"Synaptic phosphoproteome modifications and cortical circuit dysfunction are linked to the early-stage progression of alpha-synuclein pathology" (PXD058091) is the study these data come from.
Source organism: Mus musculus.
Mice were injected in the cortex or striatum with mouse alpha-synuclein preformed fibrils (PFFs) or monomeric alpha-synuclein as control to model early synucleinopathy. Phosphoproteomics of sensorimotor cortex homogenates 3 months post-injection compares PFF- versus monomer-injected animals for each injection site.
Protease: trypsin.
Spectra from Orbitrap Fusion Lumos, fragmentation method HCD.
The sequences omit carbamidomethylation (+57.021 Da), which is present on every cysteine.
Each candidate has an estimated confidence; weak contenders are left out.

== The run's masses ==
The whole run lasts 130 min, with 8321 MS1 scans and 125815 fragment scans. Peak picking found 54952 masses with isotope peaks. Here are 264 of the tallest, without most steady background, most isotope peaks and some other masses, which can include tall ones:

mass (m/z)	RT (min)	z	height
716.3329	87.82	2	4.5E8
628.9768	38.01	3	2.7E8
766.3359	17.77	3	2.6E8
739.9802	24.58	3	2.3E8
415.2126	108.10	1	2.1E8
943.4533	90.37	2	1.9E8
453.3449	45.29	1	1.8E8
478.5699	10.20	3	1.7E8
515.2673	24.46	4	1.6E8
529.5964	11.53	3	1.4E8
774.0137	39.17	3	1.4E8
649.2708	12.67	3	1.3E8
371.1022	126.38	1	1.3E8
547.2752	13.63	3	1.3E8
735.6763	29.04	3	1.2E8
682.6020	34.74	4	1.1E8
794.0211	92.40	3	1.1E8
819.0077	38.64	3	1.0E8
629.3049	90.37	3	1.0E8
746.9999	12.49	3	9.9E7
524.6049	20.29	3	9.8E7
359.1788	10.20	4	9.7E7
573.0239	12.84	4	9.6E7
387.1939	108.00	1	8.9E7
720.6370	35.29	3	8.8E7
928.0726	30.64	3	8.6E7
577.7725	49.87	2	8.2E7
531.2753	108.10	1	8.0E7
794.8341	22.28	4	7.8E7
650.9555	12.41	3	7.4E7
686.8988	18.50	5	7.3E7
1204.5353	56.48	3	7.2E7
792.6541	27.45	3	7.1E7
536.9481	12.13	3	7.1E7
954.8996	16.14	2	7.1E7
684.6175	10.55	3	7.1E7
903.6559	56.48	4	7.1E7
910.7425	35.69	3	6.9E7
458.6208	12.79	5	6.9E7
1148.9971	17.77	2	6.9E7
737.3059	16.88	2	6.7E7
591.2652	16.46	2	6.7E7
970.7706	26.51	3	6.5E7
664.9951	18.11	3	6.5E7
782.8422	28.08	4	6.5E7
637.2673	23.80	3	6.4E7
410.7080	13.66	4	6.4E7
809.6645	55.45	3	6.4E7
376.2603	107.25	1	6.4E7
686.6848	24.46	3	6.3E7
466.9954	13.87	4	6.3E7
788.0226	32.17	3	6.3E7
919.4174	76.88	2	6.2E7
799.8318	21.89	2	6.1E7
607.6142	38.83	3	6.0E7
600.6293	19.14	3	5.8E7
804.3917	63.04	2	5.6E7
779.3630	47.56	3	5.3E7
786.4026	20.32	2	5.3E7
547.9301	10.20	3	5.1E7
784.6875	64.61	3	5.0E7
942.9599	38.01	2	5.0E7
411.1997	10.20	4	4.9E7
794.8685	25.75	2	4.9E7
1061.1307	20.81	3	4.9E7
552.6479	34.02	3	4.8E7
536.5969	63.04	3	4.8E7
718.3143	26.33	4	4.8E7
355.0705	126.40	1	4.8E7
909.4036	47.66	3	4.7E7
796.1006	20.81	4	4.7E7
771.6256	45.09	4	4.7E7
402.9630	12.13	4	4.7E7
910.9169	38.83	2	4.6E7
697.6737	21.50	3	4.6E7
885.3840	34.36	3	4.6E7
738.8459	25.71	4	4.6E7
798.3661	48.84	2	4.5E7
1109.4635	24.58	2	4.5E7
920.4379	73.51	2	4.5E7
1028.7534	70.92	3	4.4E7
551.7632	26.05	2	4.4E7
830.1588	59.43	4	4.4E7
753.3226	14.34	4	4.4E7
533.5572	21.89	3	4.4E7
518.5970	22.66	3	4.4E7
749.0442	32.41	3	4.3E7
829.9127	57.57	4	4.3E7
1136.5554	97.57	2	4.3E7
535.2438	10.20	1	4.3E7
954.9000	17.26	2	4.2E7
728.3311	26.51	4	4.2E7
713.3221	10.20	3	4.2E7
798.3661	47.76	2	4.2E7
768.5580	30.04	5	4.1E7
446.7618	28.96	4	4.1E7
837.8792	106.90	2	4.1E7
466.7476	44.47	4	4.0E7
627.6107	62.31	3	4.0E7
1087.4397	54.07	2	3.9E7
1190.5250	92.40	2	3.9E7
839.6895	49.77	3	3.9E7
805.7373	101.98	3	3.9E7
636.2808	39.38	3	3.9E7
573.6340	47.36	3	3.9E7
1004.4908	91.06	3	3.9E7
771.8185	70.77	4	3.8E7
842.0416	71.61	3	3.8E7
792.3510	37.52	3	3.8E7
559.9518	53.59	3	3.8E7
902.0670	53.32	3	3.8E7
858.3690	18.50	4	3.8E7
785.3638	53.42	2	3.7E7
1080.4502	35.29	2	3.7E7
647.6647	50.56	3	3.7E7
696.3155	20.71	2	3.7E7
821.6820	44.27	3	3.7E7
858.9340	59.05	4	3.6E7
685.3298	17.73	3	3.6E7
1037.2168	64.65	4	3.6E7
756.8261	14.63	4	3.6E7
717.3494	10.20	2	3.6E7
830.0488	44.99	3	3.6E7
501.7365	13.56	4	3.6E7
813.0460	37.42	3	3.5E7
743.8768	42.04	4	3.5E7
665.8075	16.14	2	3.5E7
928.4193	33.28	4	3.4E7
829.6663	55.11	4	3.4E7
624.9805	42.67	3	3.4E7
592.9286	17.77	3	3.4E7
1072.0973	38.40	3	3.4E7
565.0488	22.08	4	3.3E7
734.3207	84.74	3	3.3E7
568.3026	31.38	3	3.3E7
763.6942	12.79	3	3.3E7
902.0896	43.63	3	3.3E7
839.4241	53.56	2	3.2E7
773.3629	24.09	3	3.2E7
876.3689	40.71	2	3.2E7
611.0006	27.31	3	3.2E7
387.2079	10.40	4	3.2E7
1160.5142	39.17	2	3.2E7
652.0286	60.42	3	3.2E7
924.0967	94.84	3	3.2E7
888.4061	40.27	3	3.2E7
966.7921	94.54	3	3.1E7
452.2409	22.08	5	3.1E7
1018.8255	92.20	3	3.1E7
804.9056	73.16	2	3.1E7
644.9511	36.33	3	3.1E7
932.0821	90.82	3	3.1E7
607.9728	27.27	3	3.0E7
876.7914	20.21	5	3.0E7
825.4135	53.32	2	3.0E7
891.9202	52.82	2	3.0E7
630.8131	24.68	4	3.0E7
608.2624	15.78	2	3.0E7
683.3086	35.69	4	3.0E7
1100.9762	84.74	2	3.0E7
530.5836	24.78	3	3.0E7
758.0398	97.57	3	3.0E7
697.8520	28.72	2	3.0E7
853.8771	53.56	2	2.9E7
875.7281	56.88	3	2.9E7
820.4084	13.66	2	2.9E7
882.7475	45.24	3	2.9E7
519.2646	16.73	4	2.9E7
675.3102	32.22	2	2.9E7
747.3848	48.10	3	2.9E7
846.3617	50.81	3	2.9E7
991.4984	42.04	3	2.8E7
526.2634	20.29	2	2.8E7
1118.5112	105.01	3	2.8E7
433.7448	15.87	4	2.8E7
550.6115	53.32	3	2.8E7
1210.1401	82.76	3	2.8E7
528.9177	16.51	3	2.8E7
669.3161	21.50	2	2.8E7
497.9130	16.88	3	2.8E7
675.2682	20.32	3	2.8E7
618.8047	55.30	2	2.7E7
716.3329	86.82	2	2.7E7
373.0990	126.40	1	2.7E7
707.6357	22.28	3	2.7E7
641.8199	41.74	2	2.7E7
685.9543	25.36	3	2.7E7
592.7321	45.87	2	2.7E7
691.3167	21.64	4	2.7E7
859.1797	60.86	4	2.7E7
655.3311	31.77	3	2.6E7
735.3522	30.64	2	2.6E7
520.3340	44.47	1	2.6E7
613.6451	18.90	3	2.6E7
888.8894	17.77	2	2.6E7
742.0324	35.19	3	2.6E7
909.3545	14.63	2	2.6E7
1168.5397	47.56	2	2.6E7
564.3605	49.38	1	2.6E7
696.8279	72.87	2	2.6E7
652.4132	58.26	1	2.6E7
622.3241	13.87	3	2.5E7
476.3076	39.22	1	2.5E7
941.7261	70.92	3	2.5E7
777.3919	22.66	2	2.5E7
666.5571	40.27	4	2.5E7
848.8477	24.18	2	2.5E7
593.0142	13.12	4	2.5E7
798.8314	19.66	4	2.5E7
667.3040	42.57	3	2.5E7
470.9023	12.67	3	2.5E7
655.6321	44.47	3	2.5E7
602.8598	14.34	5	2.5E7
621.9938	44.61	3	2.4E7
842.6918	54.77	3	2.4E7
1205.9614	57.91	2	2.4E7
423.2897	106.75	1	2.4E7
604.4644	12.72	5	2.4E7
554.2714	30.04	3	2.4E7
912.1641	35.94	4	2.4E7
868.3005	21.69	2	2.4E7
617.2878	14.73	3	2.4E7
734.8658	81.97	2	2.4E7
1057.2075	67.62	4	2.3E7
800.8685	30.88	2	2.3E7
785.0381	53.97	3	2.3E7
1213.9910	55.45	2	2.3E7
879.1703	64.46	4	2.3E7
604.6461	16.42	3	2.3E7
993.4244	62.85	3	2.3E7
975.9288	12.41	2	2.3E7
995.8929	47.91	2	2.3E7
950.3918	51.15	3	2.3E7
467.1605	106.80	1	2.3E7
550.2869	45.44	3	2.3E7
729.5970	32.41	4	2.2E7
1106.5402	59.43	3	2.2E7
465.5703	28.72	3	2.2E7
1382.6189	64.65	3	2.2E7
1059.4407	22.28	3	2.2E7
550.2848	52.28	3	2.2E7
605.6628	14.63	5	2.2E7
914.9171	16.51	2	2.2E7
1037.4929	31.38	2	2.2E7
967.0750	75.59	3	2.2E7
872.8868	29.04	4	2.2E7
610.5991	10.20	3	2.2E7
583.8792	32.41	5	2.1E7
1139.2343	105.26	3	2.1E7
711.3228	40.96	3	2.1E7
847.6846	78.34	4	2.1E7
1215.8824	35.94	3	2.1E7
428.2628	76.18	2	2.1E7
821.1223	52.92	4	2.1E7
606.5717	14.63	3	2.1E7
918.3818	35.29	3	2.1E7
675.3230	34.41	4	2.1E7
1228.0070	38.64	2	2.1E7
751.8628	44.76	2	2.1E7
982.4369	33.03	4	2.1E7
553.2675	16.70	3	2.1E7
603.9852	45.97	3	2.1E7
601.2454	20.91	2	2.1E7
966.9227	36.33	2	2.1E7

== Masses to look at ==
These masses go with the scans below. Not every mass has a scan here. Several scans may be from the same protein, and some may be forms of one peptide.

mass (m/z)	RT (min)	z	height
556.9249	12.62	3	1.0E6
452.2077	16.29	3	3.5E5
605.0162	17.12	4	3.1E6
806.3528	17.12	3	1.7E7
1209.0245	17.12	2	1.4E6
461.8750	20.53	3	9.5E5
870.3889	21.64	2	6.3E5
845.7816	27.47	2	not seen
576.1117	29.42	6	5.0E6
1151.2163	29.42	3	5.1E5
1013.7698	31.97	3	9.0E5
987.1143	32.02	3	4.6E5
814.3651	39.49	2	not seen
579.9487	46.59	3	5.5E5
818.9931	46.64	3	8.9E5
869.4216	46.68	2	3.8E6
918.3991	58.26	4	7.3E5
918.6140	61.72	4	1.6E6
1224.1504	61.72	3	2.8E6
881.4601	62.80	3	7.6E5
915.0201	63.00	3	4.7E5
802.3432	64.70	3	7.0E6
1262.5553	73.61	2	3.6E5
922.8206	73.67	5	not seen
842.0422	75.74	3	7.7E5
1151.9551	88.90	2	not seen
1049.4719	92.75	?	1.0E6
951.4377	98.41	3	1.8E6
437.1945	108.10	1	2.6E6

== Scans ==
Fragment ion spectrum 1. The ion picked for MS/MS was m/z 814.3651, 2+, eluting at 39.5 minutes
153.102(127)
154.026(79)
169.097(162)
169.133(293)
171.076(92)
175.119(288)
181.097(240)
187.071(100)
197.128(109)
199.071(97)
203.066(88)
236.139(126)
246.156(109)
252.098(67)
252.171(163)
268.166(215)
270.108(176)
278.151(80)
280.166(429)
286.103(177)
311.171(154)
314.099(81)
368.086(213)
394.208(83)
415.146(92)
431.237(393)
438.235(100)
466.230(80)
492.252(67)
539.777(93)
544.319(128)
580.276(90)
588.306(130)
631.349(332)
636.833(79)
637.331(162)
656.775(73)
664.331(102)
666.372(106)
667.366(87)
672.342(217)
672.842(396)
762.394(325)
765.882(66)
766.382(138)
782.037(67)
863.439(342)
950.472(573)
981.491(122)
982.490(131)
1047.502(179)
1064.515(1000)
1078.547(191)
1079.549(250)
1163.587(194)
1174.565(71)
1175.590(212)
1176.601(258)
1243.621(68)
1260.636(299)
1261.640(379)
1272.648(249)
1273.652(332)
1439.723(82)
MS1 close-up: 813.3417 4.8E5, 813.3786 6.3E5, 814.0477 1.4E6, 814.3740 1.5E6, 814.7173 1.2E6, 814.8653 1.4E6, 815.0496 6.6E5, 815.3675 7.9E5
Shortlist: {"GET(+79.97)PVNSTMSIGQAR": 0.99}
Ion assignments:
m/z 175.119: y1
m/z 246.156: y2
m/z 431.237: y4
m/z 544.319: y5
m/z 631.349: y6
m/z 762.394: y7
m/z 863.439: y8
m/z 950.472: y9
m/z 1064.515: y10
m/z 1163.587: y11
m/z 1260.636: y12
m/z 187.071: b2
m/z 368.086: b3
m/z 1243.621: y12-NH3
m/z 672.342: y13-H3PO4++
m/z 270.108: b3-H3PO4
m/z 466.230: b5-H3PO4
m/z 580.276: b6-H3PO4
m/z 169.133: internal-PV-CO
m/z 197.128: internal-PV
m/z 311.171: internal-PVN
m/z 1261.640: y12 13C

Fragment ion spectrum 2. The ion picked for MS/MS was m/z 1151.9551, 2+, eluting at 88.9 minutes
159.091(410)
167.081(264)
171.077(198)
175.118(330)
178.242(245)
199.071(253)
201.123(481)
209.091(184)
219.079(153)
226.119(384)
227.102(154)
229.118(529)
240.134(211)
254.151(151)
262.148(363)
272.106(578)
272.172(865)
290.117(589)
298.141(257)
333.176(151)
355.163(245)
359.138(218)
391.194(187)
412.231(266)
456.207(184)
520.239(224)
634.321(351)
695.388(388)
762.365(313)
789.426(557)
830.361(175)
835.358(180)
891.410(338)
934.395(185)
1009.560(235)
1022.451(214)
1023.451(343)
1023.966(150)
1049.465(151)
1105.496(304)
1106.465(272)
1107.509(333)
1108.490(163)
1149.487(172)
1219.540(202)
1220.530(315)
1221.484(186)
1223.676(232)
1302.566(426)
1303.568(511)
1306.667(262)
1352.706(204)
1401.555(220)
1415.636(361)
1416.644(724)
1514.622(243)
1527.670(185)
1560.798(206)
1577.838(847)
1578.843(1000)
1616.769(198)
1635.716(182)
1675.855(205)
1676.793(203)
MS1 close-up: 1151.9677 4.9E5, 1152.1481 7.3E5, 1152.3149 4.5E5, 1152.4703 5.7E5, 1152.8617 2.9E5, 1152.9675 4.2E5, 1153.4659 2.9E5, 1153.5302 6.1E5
Shortlist: {"AMSMAS(+79.97)ILTNT(+79.97)MEELEESR": 0.80, "AMSMASILT(+79.97)NT(+79.97)MEELEESR": 0.05, "AMSMAS(+79.97)ILT(+79.97)NTMEELEESR": 0.05}
Ion assignments under the best match:
m/z 175.118: y1
m/z 262.148: y2
m/z 391.194: y3
m/z 520.239: y4
m/z 762.365: y6
m/z 891.410: y7
m/z 1022.451: y8
m/z 290.117: b3
m/z 1105.496: y9-H3PO4
m/z 1219.540: y10-H3PO4
m/z 1514.622: y12-NH3
m/z 272.106: b3-H2O

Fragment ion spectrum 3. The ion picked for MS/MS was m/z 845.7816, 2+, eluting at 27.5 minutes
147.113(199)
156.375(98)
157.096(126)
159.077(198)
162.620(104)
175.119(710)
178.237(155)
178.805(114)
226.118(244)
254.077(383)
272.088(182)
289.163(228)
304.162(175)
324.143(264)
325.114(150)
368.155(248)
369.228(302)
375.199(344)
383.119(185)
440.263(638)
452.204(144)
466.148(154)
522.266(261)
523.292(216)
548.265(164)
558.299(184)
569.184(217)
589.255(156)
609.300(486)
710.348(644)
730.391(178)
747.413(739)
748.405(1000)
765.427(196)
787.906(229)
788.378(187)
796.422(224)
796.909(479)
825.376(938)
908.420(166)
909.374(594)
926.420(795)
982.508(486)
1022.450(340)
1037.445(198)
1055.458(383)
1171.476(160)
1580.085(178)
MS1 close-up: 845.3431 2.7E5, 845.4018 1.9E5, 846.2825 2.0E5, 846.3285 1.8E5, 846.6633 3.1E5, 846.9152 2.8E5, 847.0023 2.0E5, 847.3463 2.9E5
Shortlist: {"ADS(+79.97)S(+79.97)DETDTSFAER": 0.99}
Ion assignments:
m/z 175.119: y1
m/z 304.162: y2
m/z 375.199: y3
m/z 522.266: y4
m/z 609.300: y5
m/z 710.348: y6
m/z 825.376: y7
m/z 926.420: y8
m/z 1055.458: y9
m/z 908.420: y8-H2O
m/z 1037.445: y9-H2O
m/z 159.077: a2

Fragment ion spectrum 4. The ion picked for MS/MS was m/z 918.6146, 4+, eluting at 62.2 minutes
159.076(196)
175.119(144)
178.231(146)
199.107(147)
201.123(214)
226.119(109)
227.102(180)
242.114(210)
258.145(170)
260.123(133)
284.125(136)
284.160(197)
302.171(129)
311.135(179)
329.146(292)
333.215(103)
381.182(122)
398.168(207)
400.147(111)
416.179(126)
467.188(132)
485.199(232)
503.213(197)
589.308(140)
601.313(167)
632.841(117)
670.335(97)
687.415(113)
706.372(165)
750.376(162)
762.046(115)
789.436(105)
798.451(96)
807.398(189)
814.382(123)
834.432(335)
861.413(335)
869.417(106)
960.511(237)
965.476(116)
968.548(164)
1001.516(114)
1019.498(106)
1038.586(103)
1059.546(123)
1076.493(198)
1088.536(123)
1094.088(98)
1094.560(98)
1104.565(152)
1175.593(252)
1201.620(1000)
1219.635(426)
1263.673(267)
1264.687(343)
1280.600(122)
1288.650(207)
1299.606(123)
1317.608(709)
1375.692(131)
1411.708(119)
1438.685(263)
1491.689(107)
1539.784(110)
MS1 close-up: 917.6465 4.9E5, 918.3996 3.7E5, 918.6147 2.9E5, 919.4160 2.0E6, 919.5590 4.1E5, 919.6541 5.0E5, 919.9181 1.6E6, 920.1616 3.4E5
Shortlist: {"GPSSQEDESGGLEDS(+79.97)PDRGACST(+79.97)PEMPQFESVK at M+1": 0.20, "GPSSQEDESGGLEDSPDRGACS(+79.97)T(+79.97)PEMPQFESVK at M+1": 0.10, "GPSSQEDESGGLEDS(+79.97)PDRGACS(+79.97)TPEMPQFESVK at M+1": 0.10, "GPSSQEDES(+79.97)GGLEDS(+79.97)PDRGACSTPEMPQFESVK at M+1": 0.10}
Ion assignments under the best match:
m/z 333.215: y3
m/z 834.432: y7
m/z 965.476: y8
m/z 242.114: b3
m/z 329.146: b4
m/z 311.135: b4-H2O

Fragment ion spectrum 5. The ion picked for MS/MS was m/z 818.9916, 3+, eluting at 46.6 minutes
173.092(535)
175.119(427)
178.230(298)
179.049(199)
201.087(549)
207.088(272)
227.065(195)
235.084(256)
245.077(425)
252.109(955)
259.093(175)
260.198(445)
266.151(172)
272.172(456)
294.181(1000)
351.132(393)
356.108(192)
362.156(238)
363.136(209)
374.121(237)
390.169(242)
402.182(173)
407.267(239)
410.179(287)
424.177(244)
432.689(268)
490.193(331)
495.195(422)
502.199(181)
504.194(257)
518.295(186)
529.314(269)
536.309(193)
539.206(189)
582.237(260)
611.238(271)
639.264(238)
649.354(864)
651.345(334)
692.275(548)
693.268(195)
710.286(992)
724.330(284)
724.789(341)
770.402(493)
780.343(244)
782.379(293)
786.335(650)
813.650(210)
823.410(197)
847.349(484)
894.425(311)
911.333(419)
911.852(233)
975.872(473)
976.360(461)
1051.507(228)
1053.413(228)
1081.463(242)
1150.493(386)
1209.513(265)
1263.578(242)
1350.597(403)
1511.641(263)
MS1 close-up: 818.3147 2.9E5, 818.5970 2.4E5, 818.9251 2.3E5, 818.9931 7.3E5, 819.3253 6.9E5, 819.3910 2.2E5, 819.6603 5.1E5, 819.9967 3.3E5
Shortlist: {"HNQDSQHCSLS(+79.97)GDEEDELFK": 0.95}
Ion assignments:
m/z 294.181: y2
m/z 407.267: y3
m/z 536.309: y4
m/z 651.345: y5
m/z 1081.463: y9
m/z 724.789: y12++
m/z 252.109: b2
m/z 495.195: b4
m/z 582.237: b5
m/z 710.286: b6
m/z 847.349: b7
m/z 424.177: b7++
m/z 504.194: b8++
m/z 518.295: y4-H2O
m/z 1150.493: y10-H3PO4
m/z 1263.578: y11-H3PO4
m/z 1350.597: y12-H3PO4
m/z 235.084: b2-NH3
m/z 362.156: b3-H2O
m/z 363.136: b3-NH3
m/z 692.275: b6-H2O
m/z 693.268: b6-NH3
m/z 911.333: b16-H3PO4++
m/z 975.872: b17-H3PO4++
m/z 786.335: precursor-H3PO4+++
m/z 227.065: internal-DE-H2O
m/z 245.077: internal-DE
m/z 259.093: internal-EE
m/z 356.108: internal-DEE-H2O
m/z 374.121: internal-DEE

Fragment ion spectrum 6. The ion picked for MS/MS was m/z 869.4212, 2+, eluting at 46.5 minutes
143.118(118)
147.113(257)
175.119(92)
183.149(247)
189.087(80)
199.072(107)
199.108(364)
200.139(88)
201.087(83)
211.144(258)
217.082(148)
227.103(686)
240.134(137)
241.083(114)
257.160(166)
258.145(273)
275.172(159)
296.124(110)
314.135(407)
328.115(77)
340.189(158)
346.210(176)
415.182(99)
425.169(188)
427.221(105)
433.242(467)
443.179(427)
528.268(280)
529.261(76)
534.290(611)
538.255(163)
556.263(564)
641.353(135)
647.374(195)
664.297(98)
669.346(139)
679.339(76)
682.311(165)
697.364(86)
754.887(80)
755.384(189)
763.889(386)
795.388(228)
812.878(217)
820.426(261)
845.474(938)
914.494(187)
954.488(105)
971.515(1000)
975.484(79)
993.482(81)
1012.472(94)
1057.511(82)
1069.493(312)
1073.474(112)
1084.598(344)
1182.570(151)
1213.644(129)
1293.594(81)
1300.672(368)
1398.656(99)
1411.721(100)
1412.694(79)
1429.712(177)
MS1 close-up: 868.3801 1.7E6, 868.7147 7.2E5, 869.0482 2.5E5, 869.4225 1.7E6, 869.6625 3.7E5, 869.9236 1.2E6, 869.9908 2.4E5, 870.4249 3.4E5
Shortlist: {"IPESELGS(+79.97)PTLTSAQK": 0.99}
Ion assignments:
m/z 147.113: y1
m/z 275.172: y2
m/z 346.210: y3
m/z 433.242: y4
m/z 534.290: y5
m/z 647.374: y6
m/z 845.474: y8
m/z 1012.472: y9
m/z 1069.493: y10
m/z 1182.570: y11
m/z 1398.656: y13
m/z 812.878: y15++
m/z 211.144: b2
m/z 340.189: b3
m/z 427.221: b4
m/z 556.263: b5
m/z 669.346: b6
m/z 257.160: y2-H2O
m/z 258.145: y2-NH3
m/z 914.494: y9-H3PO4
m/z 971.515: y10-H3PO4
m/z 1084.598: y11-H3PO4
m/z 1213.644: y12-H3PO4
m/z 1300.672: y13-H3PO4
m/z 1429.712: y14-H3PO4
m/z 763.889: y15-H3PO4++
m/z 538.255: b5-H2O
m/z 795.388: b8-H3PO4
m/z 993.482: b10-H3PO4
m/z 183.149: a2
m/z 528.268: a5
m/z 641.353: a6
m/z 820.426: precursor-H3PO4++
m/z 189.087: internal-TS
m/z 199.072: internal-ES-H2O
m/z 199.108: internal-PT
m/z 217.082: internal-ES
m/z 227.103: internal-PE
m/z 296.124: internal-PES-H2O
m/z 314.135: internal-PES
m/z 443.179: internal-PESE

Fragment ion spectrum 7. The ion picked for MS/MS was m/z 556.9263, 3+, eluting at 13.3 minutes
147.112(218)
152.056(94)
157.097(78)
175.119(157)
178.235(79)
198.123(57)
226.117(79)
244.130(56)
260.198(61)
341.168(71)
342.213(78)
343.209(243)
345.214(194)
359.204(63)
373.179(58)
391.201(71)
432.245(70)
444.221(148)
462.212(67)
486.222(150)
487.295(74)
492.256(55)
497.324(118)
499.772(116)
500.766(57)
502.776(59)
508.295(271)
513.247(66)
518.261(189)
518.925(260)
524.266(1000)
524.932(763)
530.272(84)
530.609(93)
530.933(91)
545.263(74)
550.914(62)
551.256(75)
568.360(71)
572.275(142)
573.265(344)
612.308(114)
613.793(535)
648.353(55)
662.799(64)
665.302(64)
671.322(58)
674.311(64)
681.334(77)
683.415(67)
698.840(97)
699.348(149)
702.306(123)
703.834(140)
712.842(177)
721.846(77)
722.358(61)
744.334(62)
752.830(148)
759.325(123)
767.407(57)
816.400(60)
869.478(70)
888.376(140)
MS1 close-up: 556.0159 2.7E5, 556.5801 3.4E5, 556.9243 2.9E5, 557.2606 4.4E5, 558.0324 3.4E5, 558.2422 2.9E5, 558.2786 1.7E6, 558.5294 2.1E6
Shortlist: {"RSEAEEGEVRT(+79.97)PTK": 0.90, "RSEAEEGEVRTPT(+79.97)K": 0.10}
Ion assignments under the best match:
m/z 147.112: y1
m/z 345.214: y3
m/z 391.201: y6++
m/z 373.179: b3
m/z 444.221: b4
m/z 573.265: b5
m/z 702.306: b6
m/z 759.325: b7
m/z 888.376: b8
m/z 572.275: b10++
m/z 665.302: y5-NH3
m/z 683.415: y6-H3PO4
m/z 342.213: y6-H3PO4++
m/z 869.478: y8-H3PO4
m/z 499.772: y9-H3PO4++
m/z 613.793: b11-H3PO4++
m/z 712.842: b13-H3PO4++
m/z 752.830: b13-H2O++
m/z 674.311: a6
m/z 524.266: precursor-H3PO4+++
m/z 550.914: precursor-H2O+++
m/z 551.256: precursor-NH3+++

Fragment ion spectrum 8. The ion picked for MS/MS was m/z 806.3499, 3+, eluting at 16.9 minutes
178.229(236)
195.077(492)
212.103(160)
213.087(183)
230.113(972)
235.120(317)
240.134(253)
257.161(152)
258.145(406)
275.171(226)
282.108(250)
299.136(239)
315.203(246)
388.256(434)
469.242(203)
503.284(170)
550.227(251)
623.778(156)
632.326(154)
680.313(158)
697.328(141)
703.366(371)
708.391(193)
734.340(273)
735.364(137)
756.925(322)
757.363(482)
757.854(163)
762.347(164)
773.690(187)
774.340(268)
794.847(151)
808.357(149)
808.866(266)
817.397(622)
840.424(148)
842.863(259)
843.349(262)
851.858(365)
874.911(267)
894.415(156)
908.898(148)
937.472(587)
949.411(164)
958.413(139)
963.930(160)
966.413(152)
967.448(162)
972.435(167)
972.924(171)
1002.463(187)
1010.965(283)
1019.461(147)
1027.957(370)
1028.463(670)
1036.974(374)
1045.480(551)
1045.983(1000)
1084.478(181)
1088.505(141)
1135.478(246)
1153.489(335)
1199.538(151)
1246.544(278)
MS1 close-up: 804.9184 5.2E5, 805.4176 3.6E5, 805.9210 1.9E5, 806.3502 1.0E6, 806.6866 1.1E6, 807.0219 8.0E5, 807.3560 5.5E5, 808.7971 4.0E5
Shortlist: {"TQS(+79.97)SGQDGRPQEEPHAEDLQK": 0.90, "TQSS(+79.97)GQDGRPQEEPHAEDLQK": 0.05}
Ion assignments under the best match:
m/z 275.171: y2
m/z 388.256: y3
m/z 503.284: y4
m/z 632.326: y5
m/z 703.366: y6
m/z 840.424: y7
m/z 937.472: y8
m/z 469.242: y8++
m/z 817.397: y14++
m/z 874.911: y15++
m/z 967.448: y17++
m/z 1010.965: y18++
m/z 230.113: b2
m/z 257.161: y2-H2O
m/z 258.145: y2-NH3
m/z 1002.463: y18-NH3++
m/z 1045.480: y19-H3PO4++
m/z 212.103: b2-H2O
m/z 213.087: b2-NH3
m/z 299.136: b3-H3PO4
m/z 808.866: b15-H3PO4++
m/z 908.898: b17-H3PO4++
m/z 966.413: b18-H3PO4++
m/z 773.690: precursor-H3PO4+++
m/z 550.227: internal-PHAED
m/z 1045.983: y19-H3PO4++ 13C

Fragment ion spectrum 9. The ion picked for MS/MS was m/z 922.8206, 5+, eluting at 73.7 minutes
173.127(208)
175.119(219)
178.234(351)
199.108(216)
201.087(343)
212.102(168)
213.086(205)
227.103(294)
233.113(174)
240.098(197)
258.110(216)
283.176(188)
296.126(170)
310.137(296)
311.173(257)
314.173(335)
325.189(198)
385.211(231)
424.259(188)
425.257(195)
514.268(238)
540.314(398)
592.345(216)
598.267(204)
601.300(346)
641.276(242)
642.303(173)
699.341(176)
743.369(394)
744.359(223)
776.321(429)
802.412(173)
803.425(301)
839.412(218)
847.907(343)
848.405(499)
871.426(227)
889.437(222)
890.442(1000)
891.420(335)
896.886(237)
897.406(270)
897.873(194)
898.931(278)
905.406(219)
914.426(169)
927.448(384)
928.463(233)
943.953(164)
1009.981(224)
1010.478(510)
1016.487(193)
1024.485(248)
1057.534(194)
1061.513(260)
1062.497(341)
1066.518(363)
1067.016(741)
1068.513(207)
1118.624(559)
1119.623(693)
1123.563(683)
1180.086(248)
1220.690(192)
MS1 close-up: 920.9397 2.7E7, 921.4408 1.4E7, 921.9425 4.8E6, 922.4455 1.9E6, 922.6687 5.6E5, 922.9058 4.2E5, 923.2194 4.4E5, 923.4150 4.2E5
Shortlist: none found

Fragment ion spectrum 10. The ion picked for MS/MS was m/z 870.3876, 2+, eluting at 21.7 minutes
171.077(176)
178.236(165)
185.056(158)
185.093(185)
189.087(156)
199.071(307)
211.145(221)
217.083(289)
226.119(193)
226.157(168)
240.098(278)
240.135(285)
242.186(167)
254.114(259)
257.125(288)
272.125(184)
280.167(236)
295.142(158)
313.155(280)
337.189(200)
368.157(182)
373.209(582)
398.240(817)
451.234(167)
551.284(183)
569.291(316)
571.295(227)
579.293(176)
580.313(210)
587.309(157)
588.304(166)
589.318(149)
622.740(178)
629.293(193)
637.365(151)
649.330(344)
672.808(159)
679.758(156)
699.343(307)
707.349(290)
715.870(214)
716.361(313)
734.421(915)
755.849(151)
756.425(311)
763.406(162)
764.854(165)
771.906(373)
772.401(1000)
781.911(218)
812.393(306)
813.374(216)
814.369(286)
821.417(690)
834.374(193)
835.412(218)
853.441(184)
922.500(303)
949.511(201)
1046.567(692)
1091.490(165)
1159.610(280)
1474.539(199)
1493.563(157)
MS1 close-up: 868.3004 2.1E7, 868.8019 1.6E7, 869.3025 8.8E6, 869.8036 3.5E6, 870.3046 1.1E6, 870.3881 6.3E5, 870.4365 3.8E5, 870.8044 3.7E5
Shortlist: {"LPSSPAS(+79.97)PS(+79.97)PKGTPEK": 0.45, "LPSS(+79.97)PASPS(+79.97)PKGTPEK": 0.20, "LPS(+79.97)SPASPS(+79.97)PKGTPEK": 0.10, "LPSS(+79.97)PAS(+79.97)PSPKGTPEK": 0.05}
Ion assignments under the best match:
m/z 373.209: y3
m/z 756.425: y7
m/z 211.145: b2
m/z 922.500: y9-H3PO4
m/z 629.293: y12-H3PO4++
m/z 672.808: y13-H3PO4++
m/z 764.854: y15-H3PO4++
m/z 280.167: b3-H2O

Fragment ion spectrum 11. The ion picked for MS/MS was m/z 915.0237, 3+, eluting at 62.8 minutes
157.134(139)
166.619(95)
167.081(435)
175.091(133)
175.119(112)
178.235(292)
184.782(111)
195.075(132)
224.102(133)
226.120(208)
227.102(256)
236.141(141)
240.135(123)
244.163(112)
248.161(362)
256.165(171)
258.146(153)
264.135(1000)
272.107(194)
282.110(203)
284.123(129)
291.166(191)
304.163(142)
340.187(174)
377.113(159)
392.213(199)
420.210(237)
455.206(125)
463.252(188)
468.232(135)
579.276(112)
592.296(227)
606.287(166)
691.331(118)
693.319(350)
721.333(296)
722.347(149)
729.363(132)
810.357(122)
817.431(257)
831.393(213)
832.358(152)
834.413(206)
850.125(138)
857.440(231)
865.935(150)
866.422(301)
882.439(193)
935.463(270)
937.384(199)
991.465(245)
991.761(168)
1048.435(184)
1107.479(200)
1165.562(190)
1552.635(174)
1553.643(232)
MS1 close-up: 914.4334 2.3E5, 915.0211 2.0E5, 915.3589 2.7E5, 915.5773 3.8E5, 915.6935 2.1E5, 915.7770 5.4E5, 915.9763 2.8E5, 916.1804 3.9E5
Shortlist: {"CTDPELVS(+79.97)PDS(+79.97)GCETTLEEATGSK": 0.85}
Ion assignments:
m/z 291.166: y3
m/z 392.213: y4
m/z 463.252: y5
m/z 592.296: y6
m/z 721.333: y7
m/z 834.413: y8
m/z 935.463: y9
m/z 468.232: y9++
m/z 1165.562: y11
m/z 377.113: b3
m/z 832.358: y16-H3PO4++

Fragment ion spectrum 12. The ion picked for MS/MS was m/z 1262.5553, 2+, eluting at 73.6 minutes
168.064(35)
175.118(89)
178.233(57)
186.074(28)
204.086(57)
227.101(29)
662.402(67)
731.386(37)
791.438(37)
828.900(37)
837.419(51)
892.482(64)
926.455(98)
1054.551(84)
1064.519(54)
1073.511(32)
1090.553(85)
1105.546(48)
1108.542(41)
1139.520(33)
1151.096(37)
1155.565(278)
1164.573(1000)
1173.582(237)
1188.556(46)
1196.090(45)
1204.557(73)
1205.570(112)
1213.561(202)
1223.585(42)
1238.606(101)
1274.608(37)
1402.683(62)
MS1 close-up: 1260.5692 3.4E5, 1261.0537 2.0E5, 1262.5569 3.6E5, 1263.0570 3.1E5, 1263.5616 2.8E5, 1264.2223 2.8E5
Shortlist: {"SLPELDRDKS(+79.97)DS(+79.97)ETEGLVFAR": 0.80}
Ion assignments:
m/z 175.118: y1
m/z 662.402: y6
m/z 791.438: y7
m/z 892.482: y8
m/z 926.455: b8
m/z 1054.551: b9
m/z 1090.553: y10-H3PO4
m/z 1205.570: y11-H3PO4
m/z 1238.606: b11-H3PO4
m/z 1213.561: precursor-H3PO4++

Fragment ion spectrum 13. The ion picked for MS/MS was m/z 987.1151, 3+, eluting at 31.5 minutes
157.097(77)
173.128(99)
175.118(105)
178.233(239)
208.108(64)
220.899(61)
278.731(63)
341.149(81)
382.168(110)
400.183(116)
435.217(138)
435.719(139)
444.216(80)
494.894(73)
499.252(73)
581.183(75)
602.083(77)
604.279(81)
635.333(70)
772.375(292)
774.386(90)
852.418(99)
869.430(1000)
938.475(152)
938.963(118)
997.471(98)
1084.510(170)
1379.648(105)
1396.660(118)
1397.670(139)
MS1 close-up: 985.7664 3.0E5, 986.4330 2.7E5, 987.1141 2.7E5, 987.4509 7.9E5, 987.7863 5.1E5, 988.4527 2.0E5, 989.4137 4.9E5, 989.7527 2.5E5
Shortlist: {"AKDQPDGTSLS(+79.97)PAQSPSQSQPPAACTPR": 0.40, "AKDQPDGTSLSPAQS(+79.97)PSQSQPPAACTPR": 0.30, "AKDQPDGTS(+79.97)LSPAQSPSQSQPPAACTPR": 0.10, "AKDQPDGTSLSPAQSPS(+79.97)QSQPPAACTPR": 0.05}
Ion assignments under the best match:
m/z 175.118: y1
m/z 604.279: y5
m/z 772.375: y7
m/z 869.430: y8
m/z 435.217: y8++
m/z 997.471: y9
m/z 499.252: y9++
m/z 1084.510: y10
m/z 1396.660: y13
m/z 852.418: y8-NH3
m/z 1379.648: y13-NH3
m/z 400.183: internal-QSPS
m/z 435.719: y8++ 13C
m/z 1397.670: y13 13C

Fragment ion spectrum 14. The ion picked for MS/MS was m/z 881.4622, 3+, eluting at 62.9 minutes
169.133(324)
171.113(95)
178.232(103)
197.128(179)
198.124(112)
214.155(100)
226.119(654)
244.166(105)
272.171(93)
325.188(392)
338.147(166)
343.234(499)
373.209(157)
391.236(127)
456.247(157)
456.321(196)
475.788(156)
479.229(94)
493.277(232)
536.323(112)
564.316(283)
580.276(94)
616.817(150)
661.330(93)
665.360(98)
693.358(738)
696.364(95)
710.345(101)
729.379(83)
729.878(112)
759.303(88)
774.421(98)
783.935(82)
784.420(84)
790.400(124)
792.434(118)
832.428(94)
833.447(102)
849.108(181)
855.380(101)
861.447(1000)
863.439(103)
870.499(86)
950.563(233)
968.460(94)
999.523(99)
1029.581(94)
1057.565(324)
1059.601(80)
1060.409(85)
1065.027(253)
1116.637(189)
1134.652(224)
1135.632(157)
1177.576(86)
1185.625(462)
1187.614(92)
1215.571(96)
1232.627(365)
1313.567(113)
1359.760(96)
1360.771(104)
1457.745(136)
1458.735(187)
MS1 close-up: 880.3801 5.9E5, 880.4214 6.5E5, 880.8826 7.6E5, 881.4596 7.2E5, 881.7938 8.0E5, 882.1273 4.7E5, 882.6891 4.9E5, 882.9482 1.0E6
Shortlist: {"LLEHAEPAPVQPQPSS(+79.97)PQTVLPVK": 0.95}
Ion assignments:
m/z 343.234: y3
m/z 456.321: y4
m/z 1232.627: y11
m/z 616.817: y11++
m/z 1457.745: y13
m/z 729.379: y13++
m/z 493.277: b4
m/z 564.316: b5
m/z 693.358: b6
m/z 790.400: b7
m/z 861.447: b8
m/z 1057.565: b10
m/z 1185.625: b11
m/z 950.563: y9-H3PO4
m/z 475.788: y9-H3PO4++
m/z 1134.652: y11-H3PO4
m/z 1359.760: y13-H3PO4
m/z 832.428: b16-H3PO4++
m/z 536.323: a5
m/z 665.360: a6
m/z 833.447: a8
m/z 169.133: internal-PV-CO
m/z 197.128: internal-PV
m/z 198.124: internal-QP-CO
m/z 226.119: internal-QP
m/z 325.188: internal-PVQ
m/z 338.147: internal-EHA
m/z 729.878: y13++ 13C
m/z 1360.771: y13-H3PO4 13C

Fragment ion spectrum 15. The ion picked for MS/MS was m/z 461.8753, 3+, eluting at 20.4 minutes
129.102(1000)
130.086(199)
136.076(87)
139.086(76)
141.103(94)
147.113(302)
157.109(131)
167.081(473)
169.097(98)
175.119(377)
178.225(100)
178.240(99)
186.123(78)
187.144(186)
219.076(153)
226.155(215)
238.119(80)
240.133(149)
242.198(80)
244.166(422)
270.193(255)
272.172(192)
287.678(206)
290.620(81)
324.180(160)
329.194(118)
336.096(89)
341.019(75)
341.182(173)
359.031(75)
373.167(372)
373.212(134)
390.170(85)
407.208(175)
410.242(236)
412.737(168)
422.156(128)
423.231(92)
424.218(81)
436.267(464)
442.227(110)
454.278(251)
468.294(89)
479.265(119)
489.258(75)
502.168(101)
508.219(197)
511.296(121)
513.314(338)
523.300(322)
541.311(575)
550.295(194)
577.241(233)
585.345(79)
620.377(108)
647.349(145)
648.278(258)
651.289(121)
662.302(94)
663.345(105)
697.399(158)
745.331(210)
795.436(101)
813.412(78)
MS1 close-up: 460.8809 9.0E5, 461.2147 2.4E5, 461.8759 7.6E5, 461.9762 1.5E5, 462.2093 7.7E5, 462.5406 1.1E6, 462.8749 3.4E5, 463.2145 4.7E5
Shortlist: {"RLPSSPAS(+79.97)PS(+79.97)PK": 0.99}
Ion assignments:
m/z 147.113: y1
m/z 244.166: y2
m/z 508.219: y4
m/z 422.156: y7++
m/z 270.193: b2
m/z 454.278: b4
m/z 541.311: b5
m/z 129.102: y1-H2O
m/z 130.086: y1-NH3
m/z 226.155: y2-H2O
m/z 410.242: y4-H3PO4
m/z 577.241: y5-H3PO4
m/z 648.278: y6-H3PO4
m/z 745.331: y7-H3PO4
m/z 373.167: y7-H3PO4++
m/z 175.119: b3-H2O++
m/z 436.267: b4-H2O
m/z 523.300: b5-H2O
m/z 242.198: a2
m/z 513.314: a5
m/z 141.103: internal-PA-CO
m/z 169.097: internal-PA
m/z 336.096: internal-PAS(+79.97)

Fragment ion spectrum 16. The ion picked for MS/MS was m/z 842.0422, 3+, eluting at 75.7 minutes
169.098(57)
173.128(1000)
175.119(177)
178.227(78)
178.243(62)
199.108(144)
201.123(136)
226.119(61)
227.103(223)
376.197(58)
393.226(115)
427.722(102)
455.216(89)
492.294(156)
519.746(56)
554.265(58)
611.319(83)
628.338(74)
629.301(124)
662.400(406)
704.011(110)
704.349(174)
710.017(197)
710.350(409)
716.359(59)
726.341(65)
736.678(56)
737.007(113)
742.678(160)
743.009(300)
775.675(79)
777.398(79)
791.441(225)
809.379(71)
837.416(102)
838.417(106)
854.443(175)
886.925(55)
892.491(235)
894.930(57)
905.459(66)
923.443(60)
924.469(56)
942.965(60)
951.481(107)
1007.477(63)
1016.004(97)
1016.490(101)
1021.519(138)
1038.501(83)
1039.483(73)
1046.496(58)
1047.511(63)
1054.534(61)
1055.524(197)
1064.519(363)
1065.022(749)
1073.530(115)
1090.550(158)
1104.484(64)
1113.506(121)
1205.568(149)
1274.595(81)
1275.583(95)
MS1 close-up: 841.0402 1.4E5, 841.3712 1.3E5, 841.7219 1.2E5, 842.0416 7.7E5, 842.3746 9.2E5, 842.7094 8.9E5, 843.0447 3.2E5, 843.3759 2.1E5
Shortlist: {"SLPELDRDKS(+79.97)DS(+79.97)ETEGLVFAR": 0.95}
Ion assignments:
m/z 175.119: y1
m/z 393.226: y3
m/z 492.294: y4
m/z 662.400: y6
m/z 791.441: y7
m/z 892.491: y8
m/z 1021.519: y9
m/z 201.123: b2
m/z 376.197: y3-NH3
m/z 1090.550: y10-H3PO4
m/z 1205.568: y11-H3PO4
m/z 1113.506: y19-H3PO4++
m/z 455.216: b8-NH3++
m/z 173.128: a2
m/z 809.379: precursor-H3PO4+++
m/z 611.319: internal-PELDR
m/z 726.341: internal-PELDRD

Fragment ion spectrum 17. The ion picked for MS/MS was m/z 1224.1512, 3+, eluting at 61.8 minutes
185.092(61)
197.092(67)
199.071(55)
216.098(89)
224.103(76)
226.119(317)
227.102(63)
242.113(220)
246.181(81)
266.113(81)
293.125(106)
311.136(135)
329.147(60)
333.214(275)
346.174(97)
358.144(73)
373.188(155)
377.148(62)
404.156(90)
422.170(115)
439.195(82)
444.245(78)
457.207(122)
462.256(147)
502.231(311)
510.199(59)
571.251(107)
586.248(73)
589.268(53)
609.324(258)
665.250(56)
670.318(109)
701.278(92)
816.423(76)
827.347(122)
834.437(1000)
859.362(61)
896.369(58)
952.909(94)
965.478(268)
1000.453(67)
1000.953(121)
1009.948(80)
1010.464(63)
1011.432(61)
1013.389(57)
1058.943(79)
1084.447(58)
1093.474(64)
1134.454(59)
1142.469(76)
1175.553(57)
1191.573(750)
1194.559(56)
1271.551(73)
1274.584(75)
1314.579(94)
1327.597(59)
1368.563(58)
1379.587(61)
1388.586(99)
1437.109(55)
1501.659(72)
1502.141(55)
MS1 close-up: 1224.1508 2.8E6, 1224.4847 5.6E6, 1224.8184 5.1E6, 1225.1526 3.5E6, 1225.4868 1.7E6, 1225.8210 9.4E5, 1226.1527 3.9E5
Shortlist: {"GPSSQEDESGGLEDS(+79.97)PDRGACST(+79.97)PEMPQFESVK": 0.25, "GPSSQEDESGGLEDS(+79.97)PDRGACS(+79.97)TPEMPQFESVK": 0.20, "GPSSQEDES(+79.97)GGLEDS(+79.97)PDRGACSTPEMPQFESVK": 0.20, "GPSSQEDESGGLEDSPDRGACS(+79.97)T(+79.97)PEMPQFESVK": 0.10}
Ion assignments under the best match:
m/z 246.181: y2
m/z 333.214: y3
m/z 462.256: y4
m/z 609.324: y5
m/z 834.437: y7
m/z 965.478: y8
m/z 1191.573: y10
m/z 242.113: b3
m/z 329.147: b4
m/z 457.207: b5
m/z 586.248: b6
m/z 701.278: b7
m/z 444.245: y4-H2O
m/z 816.423: y7-H2O
m/z 224.103: b3-H2O
m/z 311.136: b4-H2O
m/z 439.195: b5-H2O
m/z 1013.389: b11-H2O
m/z 185.092: internal-PS
m/z 216.098: internal-SQ
m/z 226.119: internal-PQ
m/z 227.102: internal-PE
m/z 358.144: internal-PEM
m/z 373.188: internal-PQF
m/z 502.231: internal-PQFE

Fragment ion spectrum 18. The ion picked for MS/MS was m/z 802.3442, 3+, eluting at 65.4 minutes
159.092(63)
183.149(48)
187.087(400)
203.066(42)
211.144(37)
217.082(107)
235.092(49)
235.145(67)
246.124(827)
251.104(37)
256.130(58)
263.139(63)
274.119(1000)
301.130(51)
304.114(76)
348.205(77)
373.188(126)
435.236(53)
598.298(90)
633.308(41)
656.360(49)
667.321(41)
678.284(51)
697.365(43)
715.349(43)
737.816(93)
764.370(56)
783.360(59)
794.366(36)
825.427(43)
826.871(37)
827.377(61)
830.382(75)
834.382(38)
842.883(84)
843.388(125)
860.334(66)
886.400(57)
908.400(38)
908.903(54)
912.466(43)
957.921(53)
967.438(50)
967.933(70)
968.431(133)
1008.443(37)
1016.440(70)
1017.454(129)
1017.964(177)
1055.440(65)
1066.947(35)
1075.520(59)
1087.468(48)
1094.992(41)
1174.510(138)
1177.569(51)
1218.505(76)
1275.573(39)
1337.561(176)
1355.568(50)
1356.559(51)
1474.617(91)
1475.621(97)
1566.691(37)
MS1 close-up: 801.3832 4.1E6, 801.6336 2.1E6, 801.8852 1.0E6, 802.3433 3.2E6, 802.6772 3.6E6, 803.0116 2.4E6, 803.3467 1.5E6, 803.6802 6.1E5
Shortlist: {"SWVYSPLHYSARPAS(+79.97)DGESDT": 0.65, "SWVYSPLHYS(+79.97)ARPASDGESDT": 0.25, "SWVYSPLHYSARPASDGES(+79.97)DT": 0.10}
Ion assignments under the best match:
m/z 235.092: y2
m/z 678.284: y18+++
m/z 274.119: b2
m/z 373.188: b3
m/z 217.082: y2-H2O
m/z 304.114: y3-H2O
m/z 860.334: y9-H3PO4
m/z 1016.440: y10-H3PO4
m/z 1087.468: y11-H3PO4
m/z 1174.510: y12-H3PO4
m/z 1337.561: y13-H3PO4
m/z 1474.617: y14-H3PO4
m/z 737.816: y14-H3PO4++
m/z 794.366: y15-H3PO4++
m/z 842.883: y16-H3PO4++
m/z 886.400: y17-H3PO4++
m/z 967.933: y18-H3PO4++
m/z 1017.454: y19-H3PO4++
m/z 715.349: b12-H2O++
m/z 764.370: b13-NH3++
m/z 246.124: a2
m/z 183.149: internal-PL-CO
m/z 203.066: internal-SD
m/z 211.144: internal-PL
m/z 235.145: internal-VY-CO
m/z 251.104: internal-YS
m/z 263.139: internal-VY
m/z 301.130: internal-HY
m/z 348.205: internal-PLH
m/z 435.236: internal-SPLH
m/z 598.298: internal-PLHYS
m/z 159.092: imm. W
m/z 843.388: y16-H3PO4++ 13C
m/z 968.431: y18-H3PO4++ 13C
m/z 1017.964: y19-H3PO4++ 13C
m/z 1475.621: y14-H3PO4 13C

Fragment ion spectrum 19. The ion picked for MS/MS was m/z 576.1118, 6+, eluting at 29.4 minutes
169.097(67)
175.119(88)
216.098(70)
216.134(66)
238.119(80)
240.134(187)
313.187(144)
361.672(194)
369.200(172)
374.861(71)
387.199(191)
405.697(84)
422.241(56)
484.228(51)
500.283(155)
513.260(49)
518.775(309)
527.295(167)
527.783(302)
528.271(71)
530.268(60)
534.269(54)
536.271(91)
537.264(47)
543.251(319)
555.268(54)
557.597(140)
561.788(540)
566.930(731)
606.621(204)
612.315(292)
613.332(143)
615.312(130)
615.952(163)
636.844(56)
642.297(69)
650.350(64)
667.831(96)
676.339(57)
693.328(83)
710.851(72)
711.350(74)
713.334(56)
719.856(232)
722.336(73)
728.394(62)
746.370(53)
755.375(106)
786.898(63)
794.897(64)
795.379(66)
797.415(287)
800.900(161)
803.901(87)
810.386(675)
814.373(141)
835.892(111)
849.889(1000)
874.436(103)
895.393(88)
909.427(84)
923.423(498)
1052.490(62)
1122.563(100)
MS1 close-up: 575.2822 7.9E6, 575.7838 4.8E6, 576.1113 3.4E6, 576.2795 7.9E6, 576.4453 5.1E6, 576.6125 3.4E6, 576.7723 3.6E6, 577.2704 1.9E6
Shortlist: {"RRS(+79.97)LEPSENVHGAGGAFPASQTPSKPASADGHR": 0.98}
Ion assignments:
m/z 175.119: y1
m/z 369.200: y3
m/z 484.228: y4
m/z 555.268: y5
m/z 642.297: y6
m/z 713.334: y7
m/z 810.386: y8
m/z 405.697: y8++
m/z 513.260: y10++
m/z 1122.563: y11
m/z 561.788: y11++
m/z 374.861: y11+++
m/z 612.315: y12++
m/z 676.339: y13++
m/z 719.856: y14++
m/z 755.375: y15++
m/z 803.901: y16++
m/z 536.271: y16+++
m/z 722.336: b5
m/z 361.672: b5++
m/z 814.373: b15++
m/z 543.251: b15+++
m/z 849.889: b16++
m/z 566.930: b16+++
m/z 923.423: b17++
m/z 615.952: b17+++
m/z 667.831: y13-NH3++
m/z 710.851: y14-H2O++
m/z 711.350: y14-NH3++
m/z 746.370: y15-H2O++
m/z 794.897: y16-H2O++
m/z 800.900: b16-H3PO4++
m/z 874.436: b17-H3PO4++
m/z 169.097: internal-PA
m/z 216.098: internal-SQ
m/z 216.134: internal-SK
m/z 313.187: internal-PSK

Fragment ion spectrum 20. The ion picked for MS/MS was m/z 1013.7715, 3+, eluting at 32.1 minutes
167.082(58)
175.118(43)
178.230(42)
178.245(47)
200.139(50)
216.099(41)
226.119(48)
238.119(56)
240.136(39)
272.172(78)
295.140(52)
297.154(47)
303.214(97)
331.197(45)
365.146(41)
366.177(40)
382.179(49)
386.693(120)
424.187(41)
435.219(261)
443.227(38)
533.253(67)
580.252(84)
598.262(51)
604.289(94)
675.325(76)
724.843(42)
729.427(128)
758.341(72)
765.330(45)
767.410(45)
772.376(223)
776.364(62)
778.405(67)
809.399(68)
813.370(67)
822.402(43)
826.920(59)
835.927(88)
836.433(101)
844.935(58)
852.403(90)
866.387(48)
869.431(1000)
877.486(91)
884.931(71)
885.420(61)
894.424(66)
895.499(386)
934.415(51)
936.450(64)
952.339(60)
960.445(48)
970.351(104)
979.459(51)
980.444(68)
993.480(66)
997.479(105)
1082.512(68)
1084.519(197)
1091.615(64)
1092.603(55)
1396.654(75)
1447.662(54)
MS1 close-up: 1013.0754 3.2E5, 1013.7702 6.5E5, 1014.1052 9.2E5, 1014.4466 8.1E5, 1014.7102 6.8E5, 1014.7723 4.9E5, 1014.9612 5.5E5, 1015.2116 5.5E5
Shortlist: {"AKDQPDGTSLS(+79.97)PAQS(+79.97)PSQSQPPAACTPR": 0.75, "AKDQPDGTS(+79.97)LSPAQS(+79.97)PSQSQPPAACTPR": 0.15}
Ion assignments under the best match:
m/z 175.118: y1
m/z 272.172: y2
m/z 533.253: y4
m/z 604.289: y5
m/z 675.325: y6
m/z 772.376: y7
m/z 386.693: y7++
m/z 869.431: y8
m/z 435.219: y8++
m/z 997.479: y9
m/z 1084.519: y10
m/z 1396.654: y13
m/z 200.139: b2
m/z 443.227: b4
m/z 813.370: b8
m/z 852.403: y8-NH3
m/z 297.154: b3-H2O
m/z 1082.512: b11-H3PO4
m/z 216.099: internal-SQ
m/z 226.119: internal-QP
m/z 240.136: internal-PAA
m/z 598.262: internal-PPAACT

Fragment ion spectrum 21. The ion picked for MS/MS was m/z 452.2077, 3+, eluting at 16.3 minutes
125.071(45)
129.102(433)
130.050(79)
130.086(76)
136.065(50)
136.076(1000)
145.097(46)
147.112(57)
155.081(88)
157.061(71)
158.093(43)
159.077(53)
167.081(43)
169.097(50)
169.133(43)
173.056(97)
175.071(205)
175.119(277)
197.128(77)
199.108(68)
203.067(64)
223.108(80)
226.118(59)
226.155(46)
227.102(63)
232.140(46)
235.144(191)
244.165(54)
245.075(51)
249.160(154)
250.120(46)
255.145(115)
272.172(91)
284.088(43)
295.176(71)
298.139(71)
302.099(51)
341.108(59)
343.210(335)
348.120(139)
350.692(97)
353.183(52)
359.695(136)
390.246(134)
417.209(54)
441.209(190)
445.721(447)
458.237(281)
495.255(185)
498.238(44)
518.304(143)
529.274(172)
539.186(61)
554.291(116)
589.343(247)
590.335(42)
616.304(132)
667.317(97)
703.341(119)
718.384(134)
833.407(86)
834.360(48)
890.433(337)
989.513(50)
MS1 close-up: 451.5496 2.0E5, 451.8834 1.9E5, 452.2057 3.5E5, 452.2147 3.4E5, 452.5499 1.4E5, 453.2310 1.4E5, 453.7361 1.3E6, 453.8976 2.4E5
Shortlist: {"KS(+79.97)DAGISSADAPR": 0.95}
Ion assignments:
m/z 175.119: y1
m/z 272.172: y2
m/z 343.210: y3
m/z 458.237: y4
m/z 529.274: y5
m/z 616.304: y6
m/z 703.341: y7
m/z 539.186: b5
m/z 158.093: y1-NH3
m/z 255.145: y2-NH3
m/z 441.209: b5-H3PO4
m/z 554.291: b6-H3PO4

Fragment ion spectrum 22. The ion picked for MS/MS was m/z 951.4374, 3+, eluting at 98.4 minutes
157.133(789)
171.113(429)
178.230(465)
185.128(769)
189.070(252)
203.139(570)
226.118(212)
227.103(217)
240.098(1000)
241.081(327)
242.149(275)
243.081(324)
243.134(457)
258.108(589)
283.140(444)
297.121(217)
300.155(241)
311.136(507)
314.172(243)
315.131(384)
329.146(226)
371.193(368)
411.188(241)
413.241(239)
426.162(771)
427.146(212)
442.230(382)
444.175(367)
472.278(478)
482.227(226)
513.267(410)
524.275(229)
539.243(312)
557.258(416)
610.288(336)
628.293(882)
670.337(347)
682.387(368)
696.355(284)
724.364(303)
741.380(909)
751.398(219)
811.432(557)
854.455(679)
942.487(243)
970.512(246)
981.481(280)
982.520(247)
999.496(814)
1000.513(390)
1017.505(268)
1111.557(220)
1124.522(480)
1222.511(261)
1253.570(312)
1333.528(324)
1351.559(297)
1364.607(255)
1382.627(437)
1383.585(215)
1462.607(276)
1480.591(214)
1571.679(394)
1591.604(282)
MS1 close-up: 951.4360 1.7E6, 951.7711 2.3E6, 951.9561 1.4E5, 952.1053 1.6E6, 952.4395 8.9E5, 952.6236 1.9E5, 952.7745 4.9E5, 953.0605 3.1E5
Shortlist: {"AIEQADLLQEEDES(+79.97)PRSVLEEMGLA": 0.65, "AIEQADLLQEEDESPRS(+79.97)VLEEMGLA": 0.25}
Ion assignments under the best match:
m/z 203.139: y2
m/z 185.128: b2
m/z 314.172: b3
m/z 442.230: b4
m/z 513.267: b5
m/z 628.293: b6
m/z 741.380: b7
m/z 854.455: b8
m/z 982.520: b9
m/z 1111.557: b10
m/z 242.149: y3-H2O
m/z 1382.627: y24-NH3++
m/z 610.288: b6-H2O
m/z 157.133: a2
m/z 300.155: internal-ADL
m/z 311.136: internal-EQA-H2O
m/z 315.131: internal-QAD
m/z 329.146: internal-EQA
m/z 371.193: internal-IEQ
m/z 413.241: internal-ADLL
m/z 444.175: internal-EQAD
m/z 682.387: internal-PRSVLE

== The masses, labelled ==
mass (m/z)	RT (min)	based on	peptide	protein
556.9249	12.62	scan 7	RSEAEEGEVRT(+79.97)PTK (site uncertain)	Epb41l1
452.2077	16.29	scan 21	KS(+79.97)DAGISSADAPR	Lingo1
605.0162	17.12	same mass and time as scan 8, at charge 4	TQS(+79.97)SGQDGRPQEEPHAEDLQK (site uncertain)	Pip5k1c
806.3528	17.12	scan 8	TQS(+79.97)SGQDGRPQEEPHAEDLQK (site uncertain)	Pip5k1c
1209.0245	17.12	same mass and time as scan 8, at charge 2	TQS(+79.97)SGQDGRPQEEPHAEDLQK (site uncertain)	Pip5k1c
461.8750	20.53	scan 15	RLPSSPAS(+79.97)PS(+79.97)PK	Epb41l1
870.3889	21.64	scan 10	LPSSPAS(+79.97)PS(+79.97)PKGTPEK (site uncertain)	Epb41l1
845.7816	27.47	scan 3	ADS(+79.97)S(+79.97)DETDTSFAER	Epb41l1
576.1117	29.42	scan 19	RRS(+79.97)LEPSENVHGAGGAFPASQTPSKPASADGHR	Src
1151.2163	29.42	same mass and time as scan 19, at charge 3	RRS(+79.97)LEPSENVHGAGGAFPASQTPSKPASADGHR	Src
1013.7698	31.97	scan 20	AKDQPDGTSLS(+79.97)PAQS(+79.97)PSQSQPPAACTPR (site uncertain)	Mprip
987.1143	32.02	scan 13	AKDQPDGTSLS(+79.97)PAQSPSQSQPPAACTPR (site uncertain)	Mprip
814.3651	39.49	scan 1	GET(+79.97)PVNSTMSIGQAR	Gng3
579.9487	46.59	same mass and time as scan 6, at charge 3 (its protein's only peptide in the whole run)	IPESELGS(+79.97)PTLTSAQK	Tanc2 (rests on one peptide)
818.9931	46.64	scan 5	HNQDSQHCSLS(+79.97)GDEEDELFK	Fkbp15
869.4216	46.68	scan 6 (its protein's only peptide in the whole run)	IPESELGS(+79.97)PTLTSAQK	Tanc2 (rests on one peptide)
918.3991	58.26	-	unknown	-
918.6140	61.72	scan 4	GPSSQEDESGGLEDS(+79.97)PDRGACST(+79.97)PEMPQFESVK at M+1 (only a guess)	Epb41l1, if the peptide is right
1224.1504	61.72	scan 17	GPSSQEDESGGLEDS(+79.97)PDRGACST(+79.97)PEMPQFESVK (only a guess)	Epb41l1, if the peptide is right
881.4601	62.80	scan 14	LLEHAEPAPVQPQPSS(+79.97)PQTVLPVK	Ube3b
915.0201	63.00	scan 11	CTDPELVS(+79.97)PDS(+79.97)GCETTLEEATGSK	Epb41l1
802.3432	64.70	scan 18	SWVYSPLHYSARPAS(+79.97)DGESDT (site uncertain)	Pip5k1c
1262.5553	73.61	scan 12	SLPELDRDKS(+79.97)DS(+79.97)ETEGLVFAR (uncertain)	Epb41l1, if the peptide is right
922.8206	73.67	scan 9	unknown	-
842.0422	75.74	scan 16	SLPELDRDKS(+79.97)DS(+79.97)ETEGLVFAR	Epb41l1
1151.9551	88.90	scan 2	AMSMAS(+79.97)ILTNT(+79.97)MEELEESR (site uncertain)	Scn2a
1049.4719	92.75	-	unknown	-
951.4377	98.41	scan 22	AIEQADLLQEEDES(+79.97)PRSVLEEMGLA (site uncertain)	Ap1s1
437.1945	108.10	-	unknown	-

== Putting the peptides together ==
- Scans 3, 7, 10, 11, 15 and 16: 6 peptides of Erythrocyte membrane protein band 4.1 like 1 (Epb41l1, E9PV14). These scans cover residues 464-477, 536-552, 735-748, 1175-1198 and 1316-1336 of its 1556 residues. Scans 4, 12 and 17 may belong here too.
- Scans 8 and 18: 2 peptides of Phosphatidylinositol 4-phosphate 5-kinase type-1 gamma (Pip5k1c, O70161). These scans cover residues 552-572 and 641-661 of its 661 residues.